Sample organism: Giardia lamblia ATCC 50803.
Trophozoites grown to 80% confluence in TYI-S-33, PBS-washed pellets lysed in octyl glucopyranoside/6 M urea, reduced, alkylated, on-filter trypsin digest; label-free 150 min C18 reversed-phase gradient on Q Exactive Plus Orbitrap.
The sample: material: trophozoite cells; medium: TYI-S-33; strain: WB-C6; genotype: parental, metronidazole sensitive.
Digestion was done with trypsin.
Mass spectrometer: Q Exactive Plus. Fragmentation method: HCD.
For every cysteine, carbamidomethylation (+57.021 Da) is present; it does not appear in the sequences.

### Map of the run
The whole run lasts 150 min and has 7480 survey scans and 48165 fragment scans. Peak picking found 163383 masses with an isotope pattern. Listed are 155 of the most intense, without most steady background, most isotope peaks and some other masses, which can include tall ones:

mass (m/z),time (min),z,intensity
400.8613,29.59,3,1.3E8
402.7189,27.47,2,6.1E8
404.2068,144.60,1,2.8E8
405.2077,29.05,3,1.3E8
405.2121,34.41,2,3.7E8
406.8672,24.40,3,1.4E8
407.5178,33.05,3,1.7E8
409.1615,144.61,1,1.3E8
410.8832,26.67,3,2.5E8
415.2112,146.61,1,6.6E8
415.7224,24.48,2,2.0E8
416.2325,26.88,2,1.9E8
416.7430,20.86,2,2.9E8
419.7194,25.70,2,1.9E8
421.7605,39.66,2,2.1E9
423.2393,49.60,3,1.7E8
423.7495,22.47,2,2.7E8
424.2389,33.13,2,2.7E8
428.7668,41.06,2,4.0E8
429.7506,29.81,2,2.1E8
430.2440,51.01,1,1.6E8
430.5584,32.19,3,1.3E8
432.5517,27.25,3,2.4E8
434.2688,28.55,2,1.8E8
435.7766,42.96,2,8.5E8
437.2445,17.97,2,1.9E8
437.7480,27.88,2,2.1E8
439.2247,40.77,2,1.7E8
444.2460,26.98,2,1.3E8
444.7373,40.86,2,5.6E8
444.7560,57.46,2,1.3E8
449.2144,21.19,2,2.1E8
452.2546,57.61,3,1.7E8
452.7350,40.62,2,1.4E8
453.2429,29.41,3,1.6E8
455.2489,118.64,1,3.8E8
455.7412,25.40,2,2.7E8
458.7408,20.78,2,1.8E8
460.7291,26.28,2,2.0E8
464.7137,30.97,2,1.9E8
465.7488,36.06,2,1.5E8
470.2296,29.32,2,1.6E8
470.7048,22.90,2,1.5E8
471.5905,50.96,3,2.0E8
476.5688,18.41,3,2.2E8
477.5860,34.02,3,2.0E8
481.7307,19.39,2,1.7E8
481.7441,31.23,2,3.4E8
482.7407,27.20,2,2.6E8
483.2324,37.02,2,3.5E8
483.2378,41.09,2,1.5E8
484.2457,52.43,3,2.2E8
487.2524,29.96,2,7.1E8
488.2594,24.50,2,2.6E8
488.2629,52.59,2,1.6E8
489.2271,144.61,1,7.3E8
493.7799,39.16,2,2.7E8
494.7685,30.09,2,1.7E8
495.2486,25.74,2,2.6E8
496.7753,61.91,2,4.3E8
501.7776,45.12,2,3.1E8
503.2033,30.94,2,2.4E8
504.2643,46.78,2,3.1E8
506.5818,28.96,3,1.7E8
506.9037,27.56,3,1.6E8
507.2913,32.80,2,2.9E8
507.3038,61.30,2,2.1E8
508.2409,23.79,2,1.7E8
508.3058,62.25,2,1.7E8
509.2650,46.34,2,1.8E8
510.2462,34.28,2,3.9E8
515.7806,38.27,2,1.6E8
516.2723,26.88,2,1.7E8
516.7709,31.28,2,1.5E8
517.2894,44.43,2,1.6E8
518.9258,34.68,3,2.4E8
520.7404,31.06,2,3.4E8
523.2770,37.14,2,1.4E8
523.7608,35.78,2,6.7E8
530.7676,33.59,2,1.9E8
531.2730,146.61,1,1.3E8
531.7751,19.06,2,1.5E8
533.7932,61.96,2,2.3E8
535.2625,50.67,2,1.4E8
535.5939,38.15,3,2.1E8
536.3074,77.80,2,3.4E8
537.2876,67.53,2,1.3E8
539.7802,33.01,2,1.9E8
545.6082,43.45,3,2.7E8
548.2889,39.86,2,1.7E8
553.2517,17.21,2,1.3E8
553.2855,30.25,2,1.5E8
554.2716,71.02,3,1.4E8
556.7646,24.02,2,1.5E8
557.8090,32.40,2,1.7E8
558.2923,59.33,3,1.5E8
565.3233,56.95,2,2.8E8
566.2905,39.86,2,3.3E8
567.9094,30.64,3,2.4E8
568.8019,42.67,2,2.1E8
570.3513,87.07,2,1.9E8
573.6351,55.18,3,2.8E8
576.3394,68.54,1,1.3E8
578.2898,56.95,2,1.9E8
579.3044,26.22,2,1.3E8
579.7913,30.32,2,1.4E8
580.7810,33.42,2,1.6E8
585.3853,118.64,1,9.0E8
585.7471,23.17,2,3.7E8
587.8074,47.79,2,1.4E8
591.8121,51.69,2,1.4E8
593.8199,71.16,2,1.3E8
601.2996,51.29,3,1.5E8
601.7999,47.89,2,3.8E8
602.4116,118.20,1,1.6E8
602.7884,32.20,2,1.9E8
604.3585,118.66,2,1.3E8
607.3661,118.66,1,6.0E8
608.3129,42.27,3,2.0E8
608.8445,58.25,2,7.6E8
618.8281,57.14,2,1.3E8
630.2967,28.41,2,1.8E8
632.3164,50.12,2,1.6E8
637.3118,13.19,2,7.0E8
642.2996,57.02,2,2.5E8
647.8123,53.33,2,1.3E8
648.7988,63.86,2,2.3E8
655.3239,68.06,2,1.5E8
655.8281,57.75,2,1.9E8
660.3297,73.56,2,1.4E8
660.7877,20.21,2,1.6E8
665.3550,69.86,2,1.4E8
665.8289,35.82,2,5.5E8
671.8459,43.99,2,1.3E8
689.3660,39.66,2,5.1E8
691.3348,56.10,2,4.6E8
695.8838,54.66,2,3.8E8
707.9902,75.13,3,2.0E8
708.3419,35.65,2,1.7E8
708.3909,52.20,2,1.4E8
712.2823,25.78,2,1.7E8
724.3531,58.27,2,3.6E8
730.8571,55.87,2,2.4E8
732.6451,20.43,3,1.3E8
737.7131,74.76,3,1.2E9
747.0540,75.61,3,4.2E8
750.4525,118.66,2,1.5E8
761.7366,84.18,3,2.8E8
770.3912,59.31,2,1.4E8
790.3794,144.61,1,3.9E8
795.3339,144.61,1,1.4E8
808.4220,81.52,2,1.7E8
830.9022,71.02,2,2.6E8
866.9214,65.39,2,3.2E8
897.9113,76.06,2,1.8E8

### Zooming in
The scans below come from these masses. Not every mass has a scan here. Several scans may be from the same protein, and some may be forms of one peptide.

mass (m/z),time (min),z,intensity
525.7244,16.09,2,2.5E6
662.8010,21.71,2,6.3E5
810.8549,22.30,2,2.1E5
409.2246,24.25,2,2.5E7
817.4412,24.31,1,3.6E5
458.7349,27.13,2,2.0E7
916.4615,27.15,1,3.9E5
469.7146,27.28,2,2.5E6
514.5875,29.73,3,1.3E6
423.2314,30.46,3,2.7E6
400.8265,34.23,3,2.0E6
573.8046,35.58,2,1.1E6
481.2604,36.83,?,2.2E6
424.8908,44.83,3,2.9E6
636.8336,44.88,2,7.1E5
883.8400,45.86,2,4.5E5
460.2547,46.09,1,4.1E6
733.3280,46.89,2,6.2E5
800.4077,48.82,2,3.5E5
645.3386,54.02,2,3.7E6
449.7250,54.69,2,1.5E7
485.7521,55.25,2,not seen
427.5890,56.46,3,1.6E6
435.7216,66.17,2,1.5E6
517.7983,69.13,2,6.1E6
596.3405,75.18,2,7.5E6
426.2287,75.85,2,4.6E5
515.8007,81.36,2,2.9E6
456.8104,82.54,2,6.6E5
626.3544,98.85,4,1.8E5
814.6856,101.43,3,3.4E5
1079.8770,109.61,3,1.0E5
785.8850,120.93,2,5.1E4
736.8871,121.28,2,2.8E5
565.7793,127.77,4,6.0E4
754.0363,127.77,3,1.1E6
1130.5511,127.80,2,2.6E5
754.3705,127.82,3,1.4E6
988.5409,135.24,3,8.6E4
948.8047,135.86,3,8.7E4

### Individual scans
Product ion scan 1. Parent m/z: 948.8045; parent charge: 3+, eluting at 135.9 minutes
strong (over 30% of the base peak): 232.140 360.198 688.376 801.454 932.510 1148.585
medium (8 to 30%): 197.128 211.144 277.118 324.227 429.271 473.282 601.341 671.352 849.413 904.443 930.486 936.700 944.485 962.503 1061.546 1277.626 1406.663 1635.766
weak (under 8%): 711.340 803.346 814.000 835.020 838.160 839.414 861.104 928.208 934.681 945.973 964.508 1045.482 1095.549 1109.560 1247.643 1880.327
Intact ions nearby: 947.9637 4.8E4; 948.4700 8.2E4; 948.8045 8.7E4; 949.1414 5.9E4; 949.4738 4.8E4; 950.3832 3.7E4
Peak identities: y2 +GR = 232.140, y3 +Q = 360.198, y4 +I = 473.282, y5 +Q = 601.341, y6 +S = 688.376, y7 +L = 801.454, y8 +M = 932.510, y9 +E = 1061.546, y10 +S = 1148.585, y11 +E = 1277.626, y12 +E = 1406.663, y15 +GTA = 1635.766, b2 +FE = 277.118, b8 = 849.413, b9 +L = 962.503, b10 +F = 1109.560, y6-NH3 = 671.352, y20-NH3^2 = 1095.549, b9-H2O = 944.485, b12-H2O = 1247.643
Call: FETAGMVLLFVGTAEESEMLSQIQGR at M+1 (confidence 99%)
Protein: ATP-dependent RNA helicase p47 (GL50803_0016376, A0A644F7Y3)

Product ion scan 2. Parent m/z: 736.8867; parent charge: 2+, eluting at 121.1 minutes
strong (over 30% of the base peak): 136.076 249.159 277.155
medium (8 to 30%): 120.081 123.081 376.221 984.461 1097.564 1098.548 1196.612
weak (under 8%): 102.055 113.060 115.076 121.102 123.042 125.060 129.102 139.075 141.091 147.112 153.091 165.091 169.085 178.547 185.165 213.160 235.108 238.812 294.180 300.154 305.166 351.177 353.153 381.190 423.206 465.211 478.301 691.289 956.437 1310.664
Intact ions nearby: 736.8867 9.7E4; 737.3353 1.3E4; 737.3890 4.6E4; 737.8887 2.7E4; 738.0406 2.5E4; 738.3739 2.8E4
Peak identities: y1 +K = 147.112, y2 +F = 294.180, y4 +AL = 478.301, y8 = 984.461, y9 +L = 1097.564, y10 +V = 1196.612, b2 +YL = 277.155, b3 +V = 376.221, y1-H2O = 129.102, a2 = 249.159, int. LV-CO = 185.165, int. LV = 213.160, int. DAL = 300.154, imm. E = 102.055, imm. F = 120.081, imm. Y = 136.076
Call: YLVLDEFDALFK (confidence 99%)
Protein: ATP-dependent RNA helicase p47 (GL50803_0016376, A0A644F7Y3)

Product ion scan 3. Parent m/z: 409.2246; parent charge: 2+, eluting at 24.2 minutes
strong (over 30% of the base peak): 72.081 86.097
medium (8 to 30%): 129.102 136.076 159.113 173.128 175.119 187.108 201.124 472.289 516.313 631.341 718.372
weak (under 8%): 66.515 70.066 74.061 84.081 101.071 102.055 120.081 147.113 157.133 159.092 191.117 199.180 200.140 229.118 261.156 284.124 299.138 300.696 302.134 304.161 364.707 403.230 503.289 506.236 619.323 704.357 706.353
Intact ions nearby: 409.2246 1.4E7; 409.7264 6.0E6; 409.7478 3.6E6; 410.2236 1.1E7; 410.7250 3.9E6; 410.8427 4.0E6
Peak identities: y1 +R = 175.119, y2 +E = 304.161, y3 +V = 403.230, y4 +L = 516.313, y5 +D = 631.341, y6 +S = 718.372, b2 +VS = 187.108, b3 +D = 302.134, b3-H2O = 284.124, a2 = 159.113, int. DL-CO = 201.124, int. DL = 229.118, imm. V = 72.081, imm. L/I = 86.097, imm. E = 102.055
Call: VSDLVER (confidence 99%)
Protein: ATP-dependent RNA helicase p47 (GL50803_0016376, A0A644F7Y3)

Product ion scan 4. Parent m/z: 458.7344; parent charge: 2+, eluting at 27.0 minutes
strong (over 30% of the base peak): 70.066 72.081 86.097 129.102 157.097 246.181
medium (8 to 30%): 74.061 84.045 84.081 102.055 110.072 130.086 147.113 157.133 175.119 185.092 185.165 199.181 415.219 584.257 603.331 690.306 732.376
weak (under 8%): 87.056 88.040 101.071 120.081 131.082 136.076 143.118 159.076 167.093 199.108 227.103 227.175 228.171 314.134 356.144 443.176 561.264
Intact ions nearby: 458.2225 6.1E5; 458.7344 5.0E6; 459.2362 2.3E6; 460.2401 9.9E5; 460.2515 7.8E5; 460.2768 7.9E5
Peak identities: y1 +K = 147.113, y2 +V = 246.181, y5 +EID = 603.331, y6 +E = 732.376, y7^2 +P = 415.219, b2 +SP = 185.092, b3 +E = 314.134, b4 +E = 443.176, y1-H2O = 129.102, y1-NH3 = 130.086, y2-H2O = 228.171, a2 = 157.097, int. PE-CO = 199.108, int. PE = 227.103, int. PEE = 356.144, int. PEEID = 584.257, imm. P = 70.066, imm. V = 72.081, imm. E-H2O = 84.045, imm. K-NH3 = 84.081, imm. L/I = 86.097, imm. D = 88.040, imm. E = 102.055
Call: SPEEIDVK (confidence 99%)
Protein: ATP-dependent RNA helicase p47 (GL50803_0016376, A0A644F7Y3)

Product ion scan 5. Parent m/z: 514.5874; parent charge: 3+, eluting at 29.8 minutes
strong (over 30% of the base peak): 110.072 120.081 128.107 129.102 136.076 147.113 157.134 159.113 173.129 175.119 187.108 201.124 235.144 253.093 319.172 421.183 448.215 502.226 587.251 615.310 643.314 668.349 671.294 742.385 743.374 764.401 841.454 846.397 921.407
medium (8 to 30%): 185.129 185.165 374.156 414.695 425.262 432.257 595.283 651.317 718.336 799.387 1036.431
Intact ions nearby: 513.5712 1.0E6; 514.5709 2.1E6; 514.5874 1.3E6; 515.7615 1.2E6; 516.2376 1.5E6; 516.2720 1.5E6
Peak identities: y1 +R = 175.119, y3 +HI = 425.262, y5 +NE = 668.349, y6 +M = 799.387, b4 = 502.226, b5 +L = 615.310, b6 +Q = 743.374, y5-NH3 = 651.317, imm. H = 110.072
Call: TREDLQMNEHIR (confidence 99%)
Protein: NPL4-like protein (GL50803_0094658, A8BFH7)

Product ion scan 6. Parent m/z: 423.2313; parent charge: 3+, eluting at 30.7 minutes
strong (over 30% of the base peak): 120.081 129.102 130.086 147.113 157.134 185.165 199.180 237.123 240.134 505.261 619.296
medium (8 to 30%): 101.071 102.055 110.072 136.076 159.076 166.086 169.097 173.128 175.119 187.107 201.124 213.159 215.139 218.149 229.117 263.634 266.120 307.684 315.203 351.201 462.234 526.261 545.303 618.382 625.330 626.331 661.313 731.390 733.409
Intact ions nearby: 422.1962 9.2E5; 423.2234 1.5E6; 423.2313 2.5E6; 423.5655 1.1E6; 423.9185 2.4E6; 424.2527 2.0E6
Peak identities: y1 +K = 147.113, y3 +GF = 351.201, y4^2 +Q = 240.134, y5 +F = 626.331, y1-H2O = 129.102, y1-NH3 = 130.086, y4-NH3 = 462.234, b4-NH3 = 526.261, b4-NH3^2 = 263.634, b5-NH3 = 625.330, imm. Q = 101.071, imm. E = 102.055, imm. F = 120.081
Call: KREEVFQGFK (confidence 90%)
Protein: ATP-dependent RNA helicase p47 (GL50803_0016376, A0A644F7Y3)

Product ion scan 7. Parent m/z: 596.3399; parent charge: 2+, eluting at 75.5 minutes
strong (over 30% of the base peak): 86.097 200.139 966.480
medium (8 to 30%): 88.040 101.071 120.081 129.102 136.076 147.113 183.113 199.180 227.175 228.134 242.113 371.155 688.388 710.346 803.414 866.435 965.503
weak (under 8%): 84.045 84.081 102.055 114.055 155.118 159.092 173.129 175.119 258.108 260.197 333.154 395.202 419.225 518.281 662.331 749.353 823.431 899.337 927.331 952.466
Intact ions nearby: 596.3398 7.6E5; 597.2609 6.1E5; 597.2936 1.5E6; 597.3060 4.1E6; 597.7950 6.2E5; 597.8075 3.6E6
Peak identities: y1 +R = 175.119, y7 = 866.435, y8 +V = 965.503, b2 +IL = 227.175, a2 = 199.180, imm. Q-NH3 = 84.045, imm. L/I = 86.097, imm. D = 88.040, imm. Q = 101.071, imm. F = 120.081
Call: ILVSTDIFQR (confidence 90%)
Protein: ATP-dependent RNA helicase p47 (GL50803_0016376, A0A644F7Y3)

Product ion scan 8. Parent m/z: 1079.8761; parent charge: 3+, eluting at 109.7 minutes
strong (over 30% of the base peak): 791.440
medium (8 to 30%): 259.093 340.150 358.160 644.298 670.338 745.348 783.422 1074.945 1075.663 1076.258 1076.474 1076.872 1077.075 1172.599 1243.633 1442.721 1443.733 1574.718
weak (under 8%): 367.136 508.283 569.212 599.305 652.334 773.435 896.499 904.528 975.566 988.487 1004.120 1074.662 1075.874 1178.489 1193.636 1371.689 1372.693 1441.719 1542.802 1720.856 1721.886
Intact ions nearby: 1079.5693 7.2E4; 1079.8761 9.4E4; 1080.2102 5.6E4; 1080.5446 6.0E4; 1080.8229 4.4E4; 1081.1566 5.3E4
Peak identities: y7 = 791.440, y8 +I = 904.528, y9 +A = 975.566, y11 +SM = 1193.636, b2 +EE = 259.093, b3 +V = 358.160, b5 +LQ = 599.305, b6 +A = 670.338, b7 +I = 783.422, b8 +I = 896.499, y4-H2O = 508.283, y7-H2O = 773.435, b3-H2O = 340.150, b6-H2O = 652.334
Call: EEVLQAIISNGFESPSDVQSMAIPPALEHK at M+1 (confidence 85%)
Protein: ATP-dependent RNA helicase p47 (GL50803_0016376, A0A644F7Y3)

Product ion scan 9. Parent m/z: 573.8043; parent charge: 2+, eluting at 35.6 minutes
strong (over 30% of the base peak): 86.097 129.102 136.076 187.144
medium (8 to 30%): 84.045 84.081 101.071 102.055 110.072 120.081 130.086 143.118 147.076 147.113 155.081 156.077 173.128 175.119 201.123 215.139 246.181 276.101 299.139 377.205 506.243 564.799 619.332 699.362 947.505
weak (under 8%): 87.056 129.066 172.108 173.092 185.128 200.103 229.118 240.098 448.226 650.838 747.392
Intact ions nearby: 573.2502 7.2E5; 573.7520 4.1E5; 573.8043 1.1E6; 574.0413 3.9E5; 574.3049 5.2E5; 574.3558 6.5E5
Peak identities: y1 +K = 147.113, y3 +TE = 377.205, y4 +E = 506.243, y5 +L = 619.332, y6 +Q = 747.392, y8 +SL = 947.505, b2 +QA = 200.103, y1-H2O = 129.102, y1-NH3 = 130.086, a1 = 101.071, a2 = 172.108, p-H2O^2 = 564.799, imm. E-H2O = 84.045, imm. K-NH3 = 84.081, imm. L/I = 86.097, imm. E = 102.055
Call: QASLQLETEK (confidence 99%)
Protein: Coiled-coil protein (GL50803_009493, A8B524)

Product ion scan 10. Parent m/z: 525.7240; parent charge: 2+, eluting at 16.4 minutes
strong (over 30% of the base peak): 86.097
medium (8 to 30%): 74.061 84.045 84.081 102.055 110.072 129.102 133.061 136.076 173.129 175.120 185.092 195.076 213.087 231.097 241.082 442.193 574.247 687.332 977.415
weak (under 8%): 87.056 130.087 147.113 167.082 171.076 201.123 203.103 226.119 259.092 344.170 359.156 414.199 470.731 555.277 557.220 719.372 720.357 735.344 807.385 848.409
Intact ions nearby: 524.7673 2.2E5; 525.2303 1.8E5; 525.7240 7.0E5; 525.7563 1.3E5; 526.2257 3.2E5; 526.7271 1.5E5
Peak identities: y1 +K = 147.113, b4 = 442.193, b5 +D = 557.220, y1-H2O = 129.102, y1-NH3 = 130.087, y2-NH3 = 201.123, a1 = 74.061, a4 = 414.199, imm. E-H2O = 84.045, imm. K-NH3 = 84.081, imm. N = 87.056, imm. E = 102.055
Call: TNEPDM(+15.99)EAK (confidence 85%) or TENPDM(+15.99)EAK (confidence 5%)
Two adjacent residues could be the other way round.
Protein: Importin-like protein (GL50803_0093278, A8BGY2)

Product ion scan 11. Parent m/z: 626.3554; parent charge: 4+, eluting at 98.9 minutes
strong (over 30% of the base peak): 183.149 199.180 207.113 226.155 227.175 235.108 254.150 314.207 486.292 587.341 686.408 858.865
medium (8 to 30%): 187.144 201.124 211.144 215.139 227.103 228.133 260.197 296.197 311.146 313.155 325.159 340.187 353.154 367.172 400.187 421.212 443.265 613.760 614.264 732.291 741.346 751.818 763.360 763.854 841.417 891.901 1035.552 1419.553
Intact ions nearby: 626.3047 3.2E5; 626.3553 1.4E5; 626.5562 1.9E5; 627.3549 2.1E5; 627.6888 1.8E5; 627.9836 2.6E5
Peak identities: no assignments
Call: unknown

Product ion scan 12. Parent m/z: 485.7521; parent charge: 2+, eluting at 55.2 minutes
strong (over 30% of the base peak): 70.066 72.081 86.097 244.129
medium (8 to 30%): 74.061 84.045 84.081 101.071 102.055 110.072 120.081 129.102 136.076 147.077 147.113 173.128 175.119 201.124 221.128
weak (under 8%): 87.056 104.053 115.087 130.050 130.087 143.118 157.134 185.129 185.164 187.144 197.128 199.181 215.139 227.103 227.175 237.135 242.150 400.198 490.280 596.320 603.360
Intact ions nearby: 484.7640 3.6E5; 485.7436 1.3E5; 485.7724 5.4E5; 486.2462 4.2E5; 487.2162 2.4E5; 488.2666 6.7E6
Peak identities: no assignments
Call: none found

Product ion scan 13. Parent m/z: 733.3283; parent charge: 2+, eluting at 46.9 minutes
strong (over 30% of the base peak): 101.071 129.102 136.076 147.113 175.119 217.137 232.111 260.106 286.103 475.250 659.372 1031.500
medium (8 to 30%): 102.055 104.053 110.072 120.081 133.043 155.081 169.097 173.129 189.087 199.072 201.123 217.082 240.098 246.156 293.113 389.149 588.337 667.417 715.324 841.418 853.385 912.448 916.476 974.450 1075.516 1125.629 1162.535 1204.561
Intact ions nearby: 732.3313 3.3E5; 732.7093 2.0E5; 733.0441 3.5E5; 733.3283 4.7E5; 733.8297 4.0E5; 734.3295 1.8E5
Peak identities: y1 +K = 147.113, y4 +EQA = 475.250, y5 +I = 588.337, y6 +A = 659.372, y8 +EQ = 916.476, y9 +D = 1031.500, y10 +M = 1162.535, b2 +DT = 217.082, y1-H2O = 129.102, y2-NH3 = 201.123, b2-H2O = 199.072, b3-H2O = 286.103, a2 = 189.087, imm. Q = 101.071, imm. E = 102.055, imm. M = 104.053
Call: DTSMDEQAIEQAK (confidence 99%)
Protein: Uncharacterized protein (GL50803_009913, D3KHR2)

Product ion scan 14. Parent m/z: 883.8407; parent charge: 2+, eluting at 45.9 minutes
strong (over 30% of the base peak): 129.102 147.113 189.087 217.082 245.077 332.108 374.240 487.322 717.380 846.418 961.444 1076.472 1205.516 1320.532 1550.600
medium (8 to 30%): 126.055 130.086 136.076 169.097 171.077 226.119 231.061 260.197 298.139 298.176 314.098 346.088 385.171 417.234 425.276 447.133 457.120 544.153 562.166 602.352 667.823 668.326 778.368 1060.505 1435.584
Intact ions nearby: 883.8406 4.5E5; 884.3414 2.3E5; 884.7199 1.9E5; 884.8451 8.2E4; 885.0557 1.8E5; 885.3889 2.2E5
Peak identities: y1 +K = 147.113, y2 +I = 260.197, y3 +N = 374.240, y4 +I = 487.322, y5 +D = 602.352, y6 +D = 717.380, y7 +E = 846.418, y8 +D = 961.444, y9 +D = 1076.472, y10 +E = 1205.516, y11 +D = 1320.532, y12 +D = 1435.584, y13 +D = 1550.600, b2 +SE = 217.082, b3 +D = 332.108, b4 +D = 447.133, b5 +D = 562.166, y1-H2O = 129.102, y1-NH3 = 130.086, b3-H2O = 314.098, b5-H2O = 544.153, a2 = 189.087, int. DD = 231.061, int. ED = 245.077, int. DDD = 346.088
Call: SEDDDEDDEDDINIK (confidence 99%)
Protein: DNA-directed RNA polymerase subunit (GL50803_0089347, E2RTQ5)

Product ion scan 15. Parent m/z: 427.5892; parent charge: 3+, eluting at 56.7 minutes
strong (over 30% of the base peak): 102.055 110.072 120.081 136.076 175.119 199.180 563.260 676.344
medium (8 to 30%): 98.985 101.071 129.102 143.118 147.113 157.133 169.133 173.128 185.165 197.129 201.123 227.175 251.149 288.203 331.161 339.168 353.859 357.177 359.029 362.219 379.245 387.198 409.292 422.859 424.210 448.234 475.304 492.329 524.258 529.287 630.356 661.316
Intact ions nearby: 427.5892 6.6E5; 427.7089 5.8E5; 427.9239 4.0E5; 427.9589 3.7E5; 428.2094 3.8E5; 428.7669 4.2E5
Peak identities: y1 +R = 175.119, y2 +L = 288.203, y3 +C = 448.234, y4 +D = 563.260, y5 +L = 676.344, b3 +KLH = 379.245, b4 +I = 492.329, b3-NH3 = 362.219, b4-NH3 = 475.304, imm. H = 110.072
Call: KLHILLDCLR (confidence 99%)
Protein: ATP-dependent RNA helicase p47 (GL50803_0016376, A0A644F7Y3)

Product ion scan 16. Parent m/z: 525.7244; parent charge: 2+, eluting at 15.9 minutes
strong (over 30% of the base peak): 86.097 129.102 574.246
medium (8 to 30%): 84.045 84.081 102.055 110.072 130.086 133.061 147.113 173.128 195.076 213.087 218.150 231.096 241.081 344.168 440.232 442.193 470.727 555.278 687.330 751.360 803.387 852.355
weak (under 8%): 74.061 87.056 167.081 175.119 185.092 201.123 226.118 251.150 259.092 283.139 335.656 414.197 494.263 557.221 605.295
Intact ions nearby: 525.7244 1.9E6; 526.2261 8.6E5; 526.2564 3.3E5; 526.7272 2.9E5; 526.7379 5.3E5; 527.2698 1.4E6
The same precursor as scan 10. Shared peaks include that scan's b4, b5 and y1.
Peak identities: y1 +K = 147.113, y2 +A = 218.150, b4 = 442.193, b5 +D = 557.221, y1-H2O = 129.102, y1-NH3 = 130.086, y2-NH3 = 201.123, a1 = 74.061, a4 = 414.197, imm. E-H2O = 84.045, imm. K-NH3 = 84.081, imm. N = 87.056, imm. E = 102.055
Call: TNEPDM(+15.99)EAK (confidence 85%) or TENPDM(+15.99)EAK (confidence 5%)
Two adjacent residues could be the other way round.
Protein: Importin-like protein (GL50803_0093278, A8BGY2)

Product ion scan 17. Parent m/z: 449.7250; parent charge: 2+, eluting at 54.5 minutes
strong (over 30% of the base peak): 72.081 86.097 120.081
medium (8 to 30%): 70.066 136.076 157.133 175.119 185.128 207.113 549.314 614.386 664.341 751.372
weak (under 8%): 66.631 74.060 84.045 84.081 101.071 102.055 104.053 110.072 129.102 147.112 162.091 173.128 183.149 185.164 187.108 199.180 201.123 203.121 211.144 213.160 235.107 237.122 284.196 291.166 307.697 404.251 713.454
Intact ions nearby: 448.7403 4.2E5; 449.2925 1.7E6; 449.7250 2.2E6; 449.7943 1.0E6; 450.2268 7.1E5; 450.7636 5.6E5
Peak identities: y1 +R = 175.119, y4 +FNL = 549.314, y5 +D = 664.341, y6 +S = 751.372, b2 +FS = 235.107, a2 = 207.113, imm. L/I = 86.097, imm. F = 120.081
Call: FSDFNLR (confidence 99%)
Protein: ATP-dependent RNA helicase p47 (GL50803_0016376, A0A644F7Y3)

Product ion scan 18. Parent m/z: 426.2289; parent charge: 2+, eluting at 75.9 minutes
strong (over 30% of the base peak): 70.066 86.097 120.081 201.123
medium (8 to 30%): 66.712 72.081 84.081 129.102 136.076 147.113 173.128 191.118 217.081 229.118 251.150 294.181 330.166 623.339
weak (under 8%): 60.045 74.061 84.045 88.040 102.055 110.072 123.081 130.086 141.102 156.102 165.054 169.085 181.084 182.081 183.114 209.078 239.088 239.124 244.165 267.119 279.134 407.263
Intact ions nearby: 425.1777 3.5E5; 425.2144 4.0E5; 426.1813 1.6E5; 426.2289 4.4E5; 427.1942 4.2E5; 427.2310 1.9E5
Peak identities: y1 +K = 147.113, y2 +F = 294.181, y3 +L = 407.263, y5 +SE = 623.339, b2 +DI = 229.118, y1-H2O = 129.102, y1-NH3 = 130.086, a1 = 88.040, a2 = 201.123, int. SE = 217.081, int. ISE = 330.166, imm. S = 60.045, imm. E-H2O = 84.045, imm. K-NH3 = 84.081, imm. L/I = 86.097, imm. E = 102.055, imm. F = 120.081
Call: DISELFK (confidence 55%)
Protein: DNA-directed RNA polymerase subunit (GL50803_0089347, E2RTQ5), if the peptide is right

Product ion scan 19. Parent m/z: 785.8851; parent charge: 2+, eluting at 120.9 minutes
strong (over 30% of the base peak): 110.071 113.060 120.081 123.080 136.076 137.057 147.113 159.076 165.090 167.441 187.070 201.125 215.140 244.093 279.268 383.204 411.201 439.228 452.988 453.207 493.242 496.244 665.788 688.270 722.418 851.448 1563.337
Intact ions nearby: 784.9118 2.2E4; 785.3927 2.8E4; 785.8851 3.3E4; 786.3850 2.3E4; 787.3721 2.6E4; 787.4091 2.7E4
Peak identities: y1 +K = 147.113, y4 +ADY = 496.244, y6 +IL = 722.418, y7 +E = 851.448, b2 +DA = 187.070, b3 +G = 244.093, a2 = 159.076, imm. F = 120.081, imm. Y = 136.076
Call: DAGTDFLEILADYK (confidence 90%)
Protein: Deoxyribonuclease, TatD family (GL50803_0095789, A8BYL9)

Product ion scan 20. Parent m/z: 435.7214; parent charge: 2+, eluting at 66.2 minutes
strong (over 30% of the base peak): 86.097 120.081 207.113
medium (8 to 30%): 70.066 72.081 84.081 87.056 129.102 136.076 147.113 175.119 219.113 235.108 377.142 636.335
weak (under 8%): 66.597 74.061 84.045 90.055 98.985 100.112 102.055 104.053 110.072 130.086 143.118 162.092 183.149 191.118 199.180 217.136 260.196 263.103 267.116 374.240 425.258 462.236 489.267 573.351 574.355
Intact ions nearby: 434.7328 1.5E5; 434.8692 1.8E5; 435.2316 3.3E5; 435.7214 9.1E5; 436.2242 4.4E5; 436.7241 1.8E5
Peak identities: y1 +K = 147.113, y2 +I = 260.196, y3 +N = 374.240, y5 +DF = 636.335, b2 +FS = 235.108, y1-H2O = 129.102, y1-NH3 = 130.086, a2 = 207.113, int. DF = 263.103, int. DFN = 377.142, imm. K-NH3 = 84.081, imm. L/I = 86.097, imm. N = 87.056, imm. F = 120.081
Call: FSDFNIK (confidence 35%)
Protein: a variant or close relative of ATP-dependent RNA helicase p47 (GL50803_0016376, A0A644F7Y3), if the peptide is right

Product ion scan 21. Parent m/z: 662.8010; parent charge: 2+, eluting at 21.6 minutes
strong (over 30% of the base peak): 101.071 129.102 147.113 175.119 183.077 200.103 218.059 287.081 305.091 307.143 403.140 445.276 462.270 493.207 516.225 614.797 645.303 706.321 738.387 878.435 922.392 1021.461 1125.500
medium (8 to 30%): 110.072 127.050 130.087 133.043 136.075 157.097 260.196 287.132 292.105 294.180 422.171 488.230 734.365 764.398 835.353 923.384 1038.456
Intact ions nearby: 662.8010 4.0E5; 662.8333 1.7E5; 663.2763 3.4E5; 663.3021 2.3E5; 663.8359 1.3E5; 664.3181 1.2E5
Peak identities: y1 +K = 147.113, y2 +F = 294.180, y4 +PA = 462.270, y7 +TSN = 764.398, y8 +N = 878.435, y9 +C = 1038.456, y10 +S = 1125.500, b2 +AQ = 200.103, b3 +S = 287.132, y1-H2O = 129.102, y1-NH3 = 130.087, b2-NH3 = 183.077, imm. Q = 101.071, imm. C(cam) = 133.043
Call: AQSCNTSNPAFK (confidence 99%)
Protein: Importin-like protein (GL50803_0093278, A8BGY2)

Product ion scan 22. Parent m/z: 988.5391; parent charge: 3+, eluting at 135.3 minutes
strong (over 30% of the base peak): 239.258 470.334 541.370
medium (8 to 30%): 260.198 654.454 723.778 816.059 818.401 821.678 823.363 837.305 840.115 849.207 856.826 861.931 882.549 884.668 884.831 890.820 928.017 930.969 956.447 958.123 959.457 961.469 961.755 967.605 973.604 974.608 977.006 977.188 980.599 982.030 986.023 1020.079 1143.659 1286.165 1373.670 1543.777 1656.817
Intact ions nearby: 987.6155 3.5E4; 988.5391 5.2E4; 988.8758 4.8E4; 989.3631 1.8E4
Peak identities: y2 +LK = 260.198, y4 +PI = 470.334, y5 +A = 541.370, y6 +L = 654.454, y8 +EV = 882.549, y10 +FN = 1143.659, b13 = 1373.670, b15 +IG = 1543.777
Call: ISLLSSDADKDDLIGIYFNEVLAPILK at M+1 (confidence 90%)
Protein: Importin-like protein (GL50803_0093278, A8BGY2)

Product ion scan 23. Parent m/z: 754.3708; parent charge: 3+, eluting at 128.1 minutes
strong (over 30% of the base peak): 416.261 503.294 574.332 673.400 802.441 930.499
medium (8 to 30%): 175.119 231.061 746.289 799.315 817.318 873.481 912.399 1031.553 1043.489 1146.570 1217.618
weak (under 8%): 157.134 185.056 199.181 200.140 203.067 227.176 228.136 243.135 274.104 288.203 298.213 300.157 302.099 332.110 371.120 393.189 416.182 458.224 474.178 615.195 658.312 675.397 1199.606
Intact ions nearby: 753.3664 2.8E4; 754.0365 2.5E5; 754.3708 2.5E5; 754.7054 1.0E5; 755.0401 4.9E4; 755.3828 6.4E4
Peak identities: y1 +R = 175.119, y2 +L = 288.203, y4 +GA = 416.261, y5 +S = 503.294, y6 +A = 574.332, y7 +V = 673.400, y8 +E = 802.441, y9 +A = 873.481, y10 +G = 930.499, y11 +T = 1031.553, y12 +D = 1146.570, y13 +A = 1217.618, b2 +DD = 231.061, b3 +T = 332.110, b7 = 746.289, b8 +A = 817.318, b10 +LL = 1043.489, y13-H2O = 1199.606, b4-H2O = 371.120, b6-H2O = 615.195, b8-H2O = 799.315, b9-H2O = 912.399, a2 = 203.067, int. LL-CO = 199.181, int. LL = 227.176, int. EL = 243.135, int. DTG = 274.104, int. LAL = 298.213, int. LAD = 300.157, int. GDE = 302.099
Call: DDTGDELALLADTGAEVASGALR at M+1 (confidence 99%)
Protein: ATP-dependent RNA helicase p47 (GL50803_0016376, A0A644F7Y3)

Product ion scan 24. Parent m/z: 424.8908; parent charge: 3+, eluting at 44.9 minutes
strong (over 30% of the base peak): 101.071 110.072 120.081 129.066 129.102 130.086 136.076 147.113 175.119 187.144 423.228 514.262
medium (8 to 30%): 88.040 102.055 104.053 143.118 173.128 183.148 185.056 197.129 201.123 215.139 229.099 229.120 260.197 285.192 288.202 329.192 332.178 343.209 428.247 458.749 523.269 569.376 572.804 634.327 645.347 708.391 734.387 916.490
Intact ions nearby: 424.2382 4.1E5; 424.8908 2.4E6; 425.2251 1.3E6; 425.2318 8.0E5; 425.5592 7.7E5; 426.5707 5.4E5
Peak identities: y1 +K = 147.113, y2 +L = 260.197, y6 = 708.391, y7^2 +H = 423.228, y8 +A = 916.490, y8^2 = 458.749, y9^2 +E = 523.269, y10^2 +V = 572.804, b2 +GA = 129.066, y1-H2O = 129.102, y1-NH3 = 130.086, y9-H2O^2 = 514.262, a2 = 101.071, int. VE-CO = 201.123, int. VE = 229.120, imm. D = 88.040, imm. E = 102.055, imm. H = 110.072, imm. Y = 136.076
Call: GAVEAHDLGYLK (confidence 99%)
Protein: Signal recognition particle 19 kDa protein (GL50803_0037907, A8BWY0)

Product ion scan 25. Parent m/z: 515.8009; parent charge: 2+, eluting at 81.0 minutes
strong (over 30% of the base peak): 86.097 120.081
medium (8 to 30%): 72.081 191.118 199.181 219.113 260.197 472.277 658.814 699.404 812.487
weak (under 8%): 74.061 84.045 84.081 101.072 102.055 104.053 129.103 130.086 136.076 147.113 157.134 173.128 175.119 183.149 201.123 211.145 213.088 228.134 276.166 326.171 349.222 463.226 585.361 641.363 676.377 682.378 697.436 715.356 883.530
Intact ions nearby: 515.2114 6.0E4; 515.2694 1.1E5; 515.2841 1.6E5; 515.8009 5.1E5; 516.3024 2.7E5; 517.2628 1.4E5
Peak identities: y1 +K = 147.113, y2 +I = 260.197, y4 +PD = 472.277, y5 +L = 585.361, y6 +N = 699.404, y7 +I = 812.487, y8 +A = 883.530, b2 +FA = 219.113, y1-H2O = 129.103, y1-NH3 = 130.086, y6-NH3 = 682.378, a2 = 191.118, int. LP-CO = 183.149, int. LP = 211.145, int. PD = 213.088, int. IN = 228.134, int. LPD = 326.171, imm. K-NH3 = 84.081, imm. L/I = 86.097, imm. F = 120.081
Call: FAINLPDIK (confidence 99%)
Protein: ATP-dependent RNA helicase p47 (GL50803_0016376, A0A644F7Y3)

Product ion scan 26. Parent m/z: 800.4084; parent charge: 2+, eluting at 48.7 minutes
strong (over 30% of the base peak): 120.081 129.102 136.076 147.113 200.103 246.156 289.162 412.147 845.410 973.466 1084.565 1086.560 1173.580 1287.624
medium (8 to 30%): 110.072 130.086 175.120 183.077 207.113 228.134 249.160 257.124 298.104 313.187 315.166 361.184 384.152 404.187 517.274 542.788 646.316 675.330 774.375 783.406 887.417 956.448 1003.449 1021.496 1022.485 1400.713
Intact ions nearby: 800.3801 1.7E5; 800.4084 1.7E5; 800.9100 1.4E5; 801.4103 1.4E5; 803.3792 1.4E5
Peak identities: y1 +R = 175.120, y2 +N = 289.162, y3 +D = 404.187, y4 +I = 517.274, y5 +E = 646.316, y6 +Q = 774.375, y7 +A = 845.410, y8 +Q = 973.466, y9 +L = 1086.560, y10 +S = 1173.580, y11 +N = 1287.624, y12 +L = 1400.713, b2 +AQ = 200.103, b3 +L = 313.187, y8-NH3 = 956.448, b2-NH3 = 183.077, int. LN = 228.134, int. LNS = 315.166
Call: AQLNSLQAQEIDNR (confidence 99%)
Protein: Coiled-coil protein (GL50803_009493, A8B524)

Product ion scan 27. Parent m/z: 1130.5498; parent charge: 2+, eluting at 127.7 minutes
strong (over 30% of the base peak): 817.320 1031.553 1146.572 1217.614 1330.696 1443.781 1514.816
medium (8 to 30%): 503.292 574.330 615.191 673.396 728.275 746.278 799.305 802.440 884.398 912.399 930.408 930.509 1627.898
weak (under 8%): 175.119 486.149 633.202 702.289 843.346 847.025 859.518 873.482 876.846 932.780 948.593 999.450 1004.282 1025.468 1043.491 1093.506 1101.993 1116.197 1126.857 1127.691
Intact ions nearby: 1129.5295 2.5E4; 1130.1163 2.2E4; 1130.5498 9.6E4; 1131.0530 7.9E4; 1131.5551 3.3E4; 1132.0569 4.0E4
Peak identities: y1 +R = 175.119, y5 = 503.292, y6 +A = 574.330, y7 +V = 673.396, y8 +E = 802.440, y9 +A = 873.482, y10 +G = 930.509, y11 +T = 1031.553, y12 +D = 1146.572, y13 +A = 1217.614, y14 +L = 1330.696, y15 +L = 1443.781, y16 +A = 1514.816, y17 +L = 1627.898, b6 = 633.202, b7 +L = 746.278, b8 +A = 817.320, b9 +L = 930.408, b10 +L = 1043.491, b5-H2O = 486.149, b6-H2O = 615.191, b7-H2O = 728.275, b8-H2O = 799.305, b9-H2O = 912.399, b10-H2O = 1025.468
Call: DDTGDELALLADTGAEVASGALR (confidence 99%)
Protein: ATP-dependent RNA helicase p47 (GL50803_0016376, A0A644F7Y3)

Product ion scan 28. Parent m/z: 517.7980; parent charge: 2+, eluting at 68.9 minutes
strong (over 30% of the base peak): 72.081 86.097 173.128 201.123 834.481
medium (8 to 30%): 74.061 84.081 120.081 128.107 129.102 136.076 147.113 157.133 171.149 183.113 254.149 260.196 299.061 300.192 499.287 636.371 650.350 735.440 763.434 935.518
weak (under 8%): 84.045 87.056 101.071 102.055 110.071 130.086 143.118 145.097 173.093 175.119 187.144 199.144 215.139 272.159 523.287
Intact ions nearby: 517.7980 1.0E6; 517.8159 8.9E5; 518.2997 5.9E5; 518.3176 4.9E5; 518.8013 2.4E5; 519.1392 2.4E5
Peak identities: y1 +K = 147.113, y2 +L = 260.196, y5 +NEF = 650.350, y6 +L = 763.434, y8 +TA = 935.518, b2 +VT = 201.123, b3 +A = 272.159, b5 +LN = 499.287, y1-H2O = 129.102, y1-NH3 = 130.086, b2-H2O = 183.113, b3-H2O = 254.149, a2 = 173.128, int. TA-CO = 145.097, int. TA = 173.093, imm. V = 72.081, imm. T = 74.061, imm. E-H2O = 84.045, imm. K-NH3 = 84.081, imm. L/I = 86.097, imm. N = 87.056, imm. E = 102.055, imm. F = 120.081
Call: VTALNEFLK (confidence 99%)
Protein: ATP-dependent RNA helicase p47 (GL50803_0016376, A0A644F7Y3)
Another precursor seems to contribute: SLVVITAGFK, charge 2, m/z 517.82; its peaks: b3 = 300.192, y5 = 523.287, y6 = 636.371, y7 = 735.440

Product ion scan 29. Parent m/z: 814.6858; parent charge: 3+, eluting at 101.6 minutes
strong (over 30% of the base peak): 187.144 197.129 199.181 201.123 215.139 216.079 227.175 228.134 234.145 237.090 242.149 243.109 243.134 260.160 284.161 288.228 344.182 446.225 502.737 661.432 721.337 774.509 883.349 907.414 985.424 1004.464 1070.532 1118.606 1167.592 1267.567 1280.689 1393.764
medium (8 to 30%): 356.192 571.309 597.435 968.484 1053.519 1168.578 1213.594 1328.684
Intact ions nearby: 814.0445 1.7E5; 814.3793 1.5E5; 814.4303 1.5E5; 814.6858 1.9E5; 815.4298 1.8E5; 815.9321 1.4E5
Peak identities: y2 +SK = 234.145, y4 +PD = 446.225, y7 +STS = 721.337, y8 +W = 907.414, y9 +P = 1004.464, y9^2 = 502.737
Call: ASETDAMDAAAAAFDPWSTSPDSK (confidence 60%)
Protein: NPL4-like protein (GL50803_0094658, A8BFH7), if the peptide is right

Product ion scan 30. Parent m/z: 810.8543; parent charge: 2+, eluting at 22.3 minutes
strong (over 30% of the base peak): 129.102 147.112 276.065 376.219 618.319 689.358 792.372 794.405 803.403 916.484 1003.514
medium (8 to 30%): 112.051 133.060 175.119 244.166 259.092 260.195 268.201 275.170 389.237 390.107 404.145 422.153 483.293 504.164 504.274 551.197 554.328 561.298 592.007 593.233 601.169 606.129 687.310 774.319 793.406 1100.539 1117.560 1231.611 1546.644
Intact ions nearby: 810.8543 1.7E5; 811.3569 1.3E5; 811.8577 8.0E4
Peak identities: y1 +K = 147.112, y3 +GA = 275.170, y4 +T = 376.219, y6 +GA = 504.274, y7 +G = 561.298, y8 +G = 618.319, y9 +A = 689.358, y10 +N = 803.403, y11 +L = 916.484, y12 +S = 1003.514, y13 +N = 1117.560, y14 +N = 1231.611, b2 +DC = 276.065, b3 +N = 390.107, y1-H2O = 129.102, y13-NH3 = 1100.539, b5-NH3 = 601.169
Call: DCNNNSLNAGGGATGAK (confidence 99%)
Protein: DNA-directed RNA polymerase subunit (GL50803_0089347, E2RTQ5)

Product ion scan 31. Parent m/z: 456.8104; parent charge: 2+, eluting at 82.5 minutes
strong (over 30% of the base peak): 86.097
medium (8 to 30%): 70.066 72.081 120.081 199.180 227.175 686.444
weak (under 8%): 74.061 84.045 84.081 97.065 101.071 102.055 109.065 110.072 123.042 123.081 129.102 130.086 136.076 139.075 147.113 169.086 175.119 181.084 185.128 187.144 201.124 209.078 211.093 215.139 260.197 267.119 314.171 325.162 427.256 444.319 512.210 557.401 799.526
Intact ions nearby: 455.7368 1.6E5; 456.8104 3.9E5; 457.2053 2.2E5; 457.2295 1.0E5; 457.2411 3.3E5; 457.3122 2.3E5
Peak identities: y1 +K = 147.113, y2 +L = 260.197, y4 +AL = 444.319, y5 +L = 557.401, y6 +E = 686.444, y7 +L = 799.526, b2 +LL = 227.175, y1-H2O = 129.102, y1-NH3 = 130.086, a2 = 199.180, int. LA = 185.128, int. ELA = 314.171, int. LELA = 427.256, imm. E-H2O = 84.045, imm. K-NH3 = 84.081, imm. L/I = 86.097, imm. E = 102.055
Call: LLELALLK (confidence 99%)
Protein: Importin-like protein (GL50803_0093278, A8BGY2)

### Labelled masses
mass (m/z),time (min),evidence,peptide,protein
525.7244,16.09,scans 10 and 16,TNEPDM(+15.99)EAK,Importin-like protein (A8BGY2)
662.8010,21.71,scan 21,AQSCNTSNPAFK,Importin-like protein (A8BGY2)
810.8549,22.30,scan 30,DCNNNSLNAGGGATGAK,DNA-directed RNA polymerase subunit (E2RTQ5)
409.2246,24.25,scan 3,VSDLVER,ATP-dependent RNA helicase p47 (A0A644F7Y3)
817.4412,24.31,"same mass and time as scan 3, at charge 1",VSDLVER,ATP-dependent RNA helicase p47 (A0A644F7Y3)
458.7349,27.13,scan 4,SPEEIDVK,ATP-dependent RNA helicase p47 (A0A644F7Y3)
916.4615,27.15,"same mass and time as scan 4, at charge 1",SPEEIDVK,ATP-dependent RNA helicase p47 (A0A644F7Y3)
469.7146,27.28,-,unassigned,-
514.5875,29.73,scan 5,TREDLQMNEHIR,NPL4-like protein (A8BFH7)
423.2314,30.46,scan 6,KREEVFQGFK,ATP-dependent RNA helicase p47 (A0A644F7Y3)
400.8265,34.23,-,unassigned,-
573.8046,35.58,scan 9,QASLQLETEK,Coiled-coil protein (A8B524)
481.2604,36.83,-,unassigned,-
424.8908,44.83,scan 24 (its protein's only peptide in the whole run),GAVEAHDLGYLK,Signal recognition particle 19 kDa protein (A8BWY0) (rests on one peptide)
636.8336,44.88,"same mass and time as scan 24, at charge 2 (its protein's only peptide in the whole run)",GAVEAHDLGYLK,Signal recognition particle 19 kDa protein (A8BWY0) (rests on one peptide)
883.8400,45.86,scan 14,SEDDDEDDEDDINIK,DNA-directed RNA polymerase subunit (E2RTQ5)
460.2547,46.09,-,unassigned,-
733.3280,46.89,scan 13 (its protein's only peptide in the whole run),DTSMDEQAIEQAK,Uncharacterized protein (D3KHR2) (rests on one peptide)
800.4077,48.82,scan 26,AQLNSLQAQEIDNR,Coiled-coil protein (A8B524)
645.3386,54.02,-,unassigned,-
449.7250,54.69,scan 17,FSDFNLR,ATP-dependent RNA helicase p47 (A0A644F7Y3)
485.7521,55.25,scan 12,unassigned,-
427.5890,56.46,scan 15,KLHILLDCLR,ATP-dependent RNA helicase p47 (A0A644F7Y3)
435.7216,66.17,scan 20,FSDFNIK (only a guess),"a variant or close relative of ATP-dependent RNA helicase p47 (A0A644F7Y3), if the peptide is right"
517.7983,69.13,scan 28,VTALNEFLK,ATP-dependent RNA helicase p47 (A0A644F7Y3)
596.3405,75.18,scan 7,ILVSTDIFQR,ATP-dependent RNA helicase p47 (A0A644F7Y3)
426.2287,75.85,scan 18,DISELFK (uncertain),"DNA-directed RNA polymerase subunit (E2RTQ5), if the peptide is right"
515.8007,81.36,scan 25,FAINLPDIK,ATP-dependent RNA helicase p47 (A0A644F7Y3)
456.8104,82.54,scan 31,LLELALLK,Importin-like protein (A8BGY2)
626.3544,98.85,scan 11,unassigned,-
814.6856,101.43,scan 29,ASETDAMDAAAAAFDPWSTSPDSK (uncertain),"NPL4-like protein (A8BFH7), if the peptide is right"
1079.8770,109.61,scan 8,EEVLQAIISNGFESPSDVQSMAIPPALEHK at M+1,ATP-dependent RNA helicase p47 (A0A644F7Y3)
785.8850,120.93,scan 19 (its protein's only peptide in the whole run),DAGTDFLEILADYK,"Deoxyribonuclease, TatD family (A8BYL9) (rests on one peptide)"
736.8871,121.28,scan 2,YLVLDEFDALFK,ATP-dependent RNA helicase p47 (A0A644F7Y3)
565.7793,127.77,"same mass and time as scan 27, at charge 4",DDTGDELALLADTGAEVASGALR,ATP-dependent RNA helicase p47 (A0A644F7Y3)
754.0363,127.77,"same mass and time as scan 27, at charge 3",DDTGDELALLADTGAEVASGALR,ATP-dependent RNA helicase p47 (A0A644F7Y3)
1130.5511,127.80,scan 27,DDTGDELALLADTGAEVASGALR,ATP-dependent RNA helicase p47 (A0A644F7Y3)
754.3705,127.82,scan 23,DDTGDELALLADTGAEVASGALR at M+1,ATP-dependent RNA helicase p47 (A0A644F7Y3)
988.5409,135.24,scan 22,ISLLSSDADKDDLIGIYFNEVLAPILK at M+1,Importin-like protein (A8BGY2)
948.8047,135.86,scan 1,FETAGMVLLFVGTAEESEMLSQIQGR at M+1,ATP-dependent RNA helicase p47 (A0A644F7Y3)

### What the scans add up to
- Scans 1, 2, 3, 4, 6, 7, 8, 15, 17, 23, 25, 27 and 28: 12 peptides of ATP-dependent RNA helicase p47 (GL50803_0016376, A0A644F7Y3). These scans cover residues 30-52, 68-104, 159-167, 201-207, 217-228, 299-308, 325-333, 350-359, 365-374, 406-431 and 441-448 of its 454 residues. Scan 20 may belong here too.
- Scans 9 and 26: 2 peptides of Coiled-coil protein (GL50803_009493, A8B524). These scans cover residues 391-404 and 806-815 of its 1035 residues.
- Scans 10, 16, 21, 22 and 31: 4 peptides of Importin-like protein (GL50803_0093278, A8BGY2). These scans cover residues 397-404, 441-452, 857-883 and 1005-1013 of its 1055 residues.
- Scans 14 and 30: 2 peptides of DNA-directed RNA polymerase subunit (GL50803_0089347, E2RTQ5). These scans cover residues 276-292 and 1510-1524 of its 2076 residues. Scan 18 may belong here too.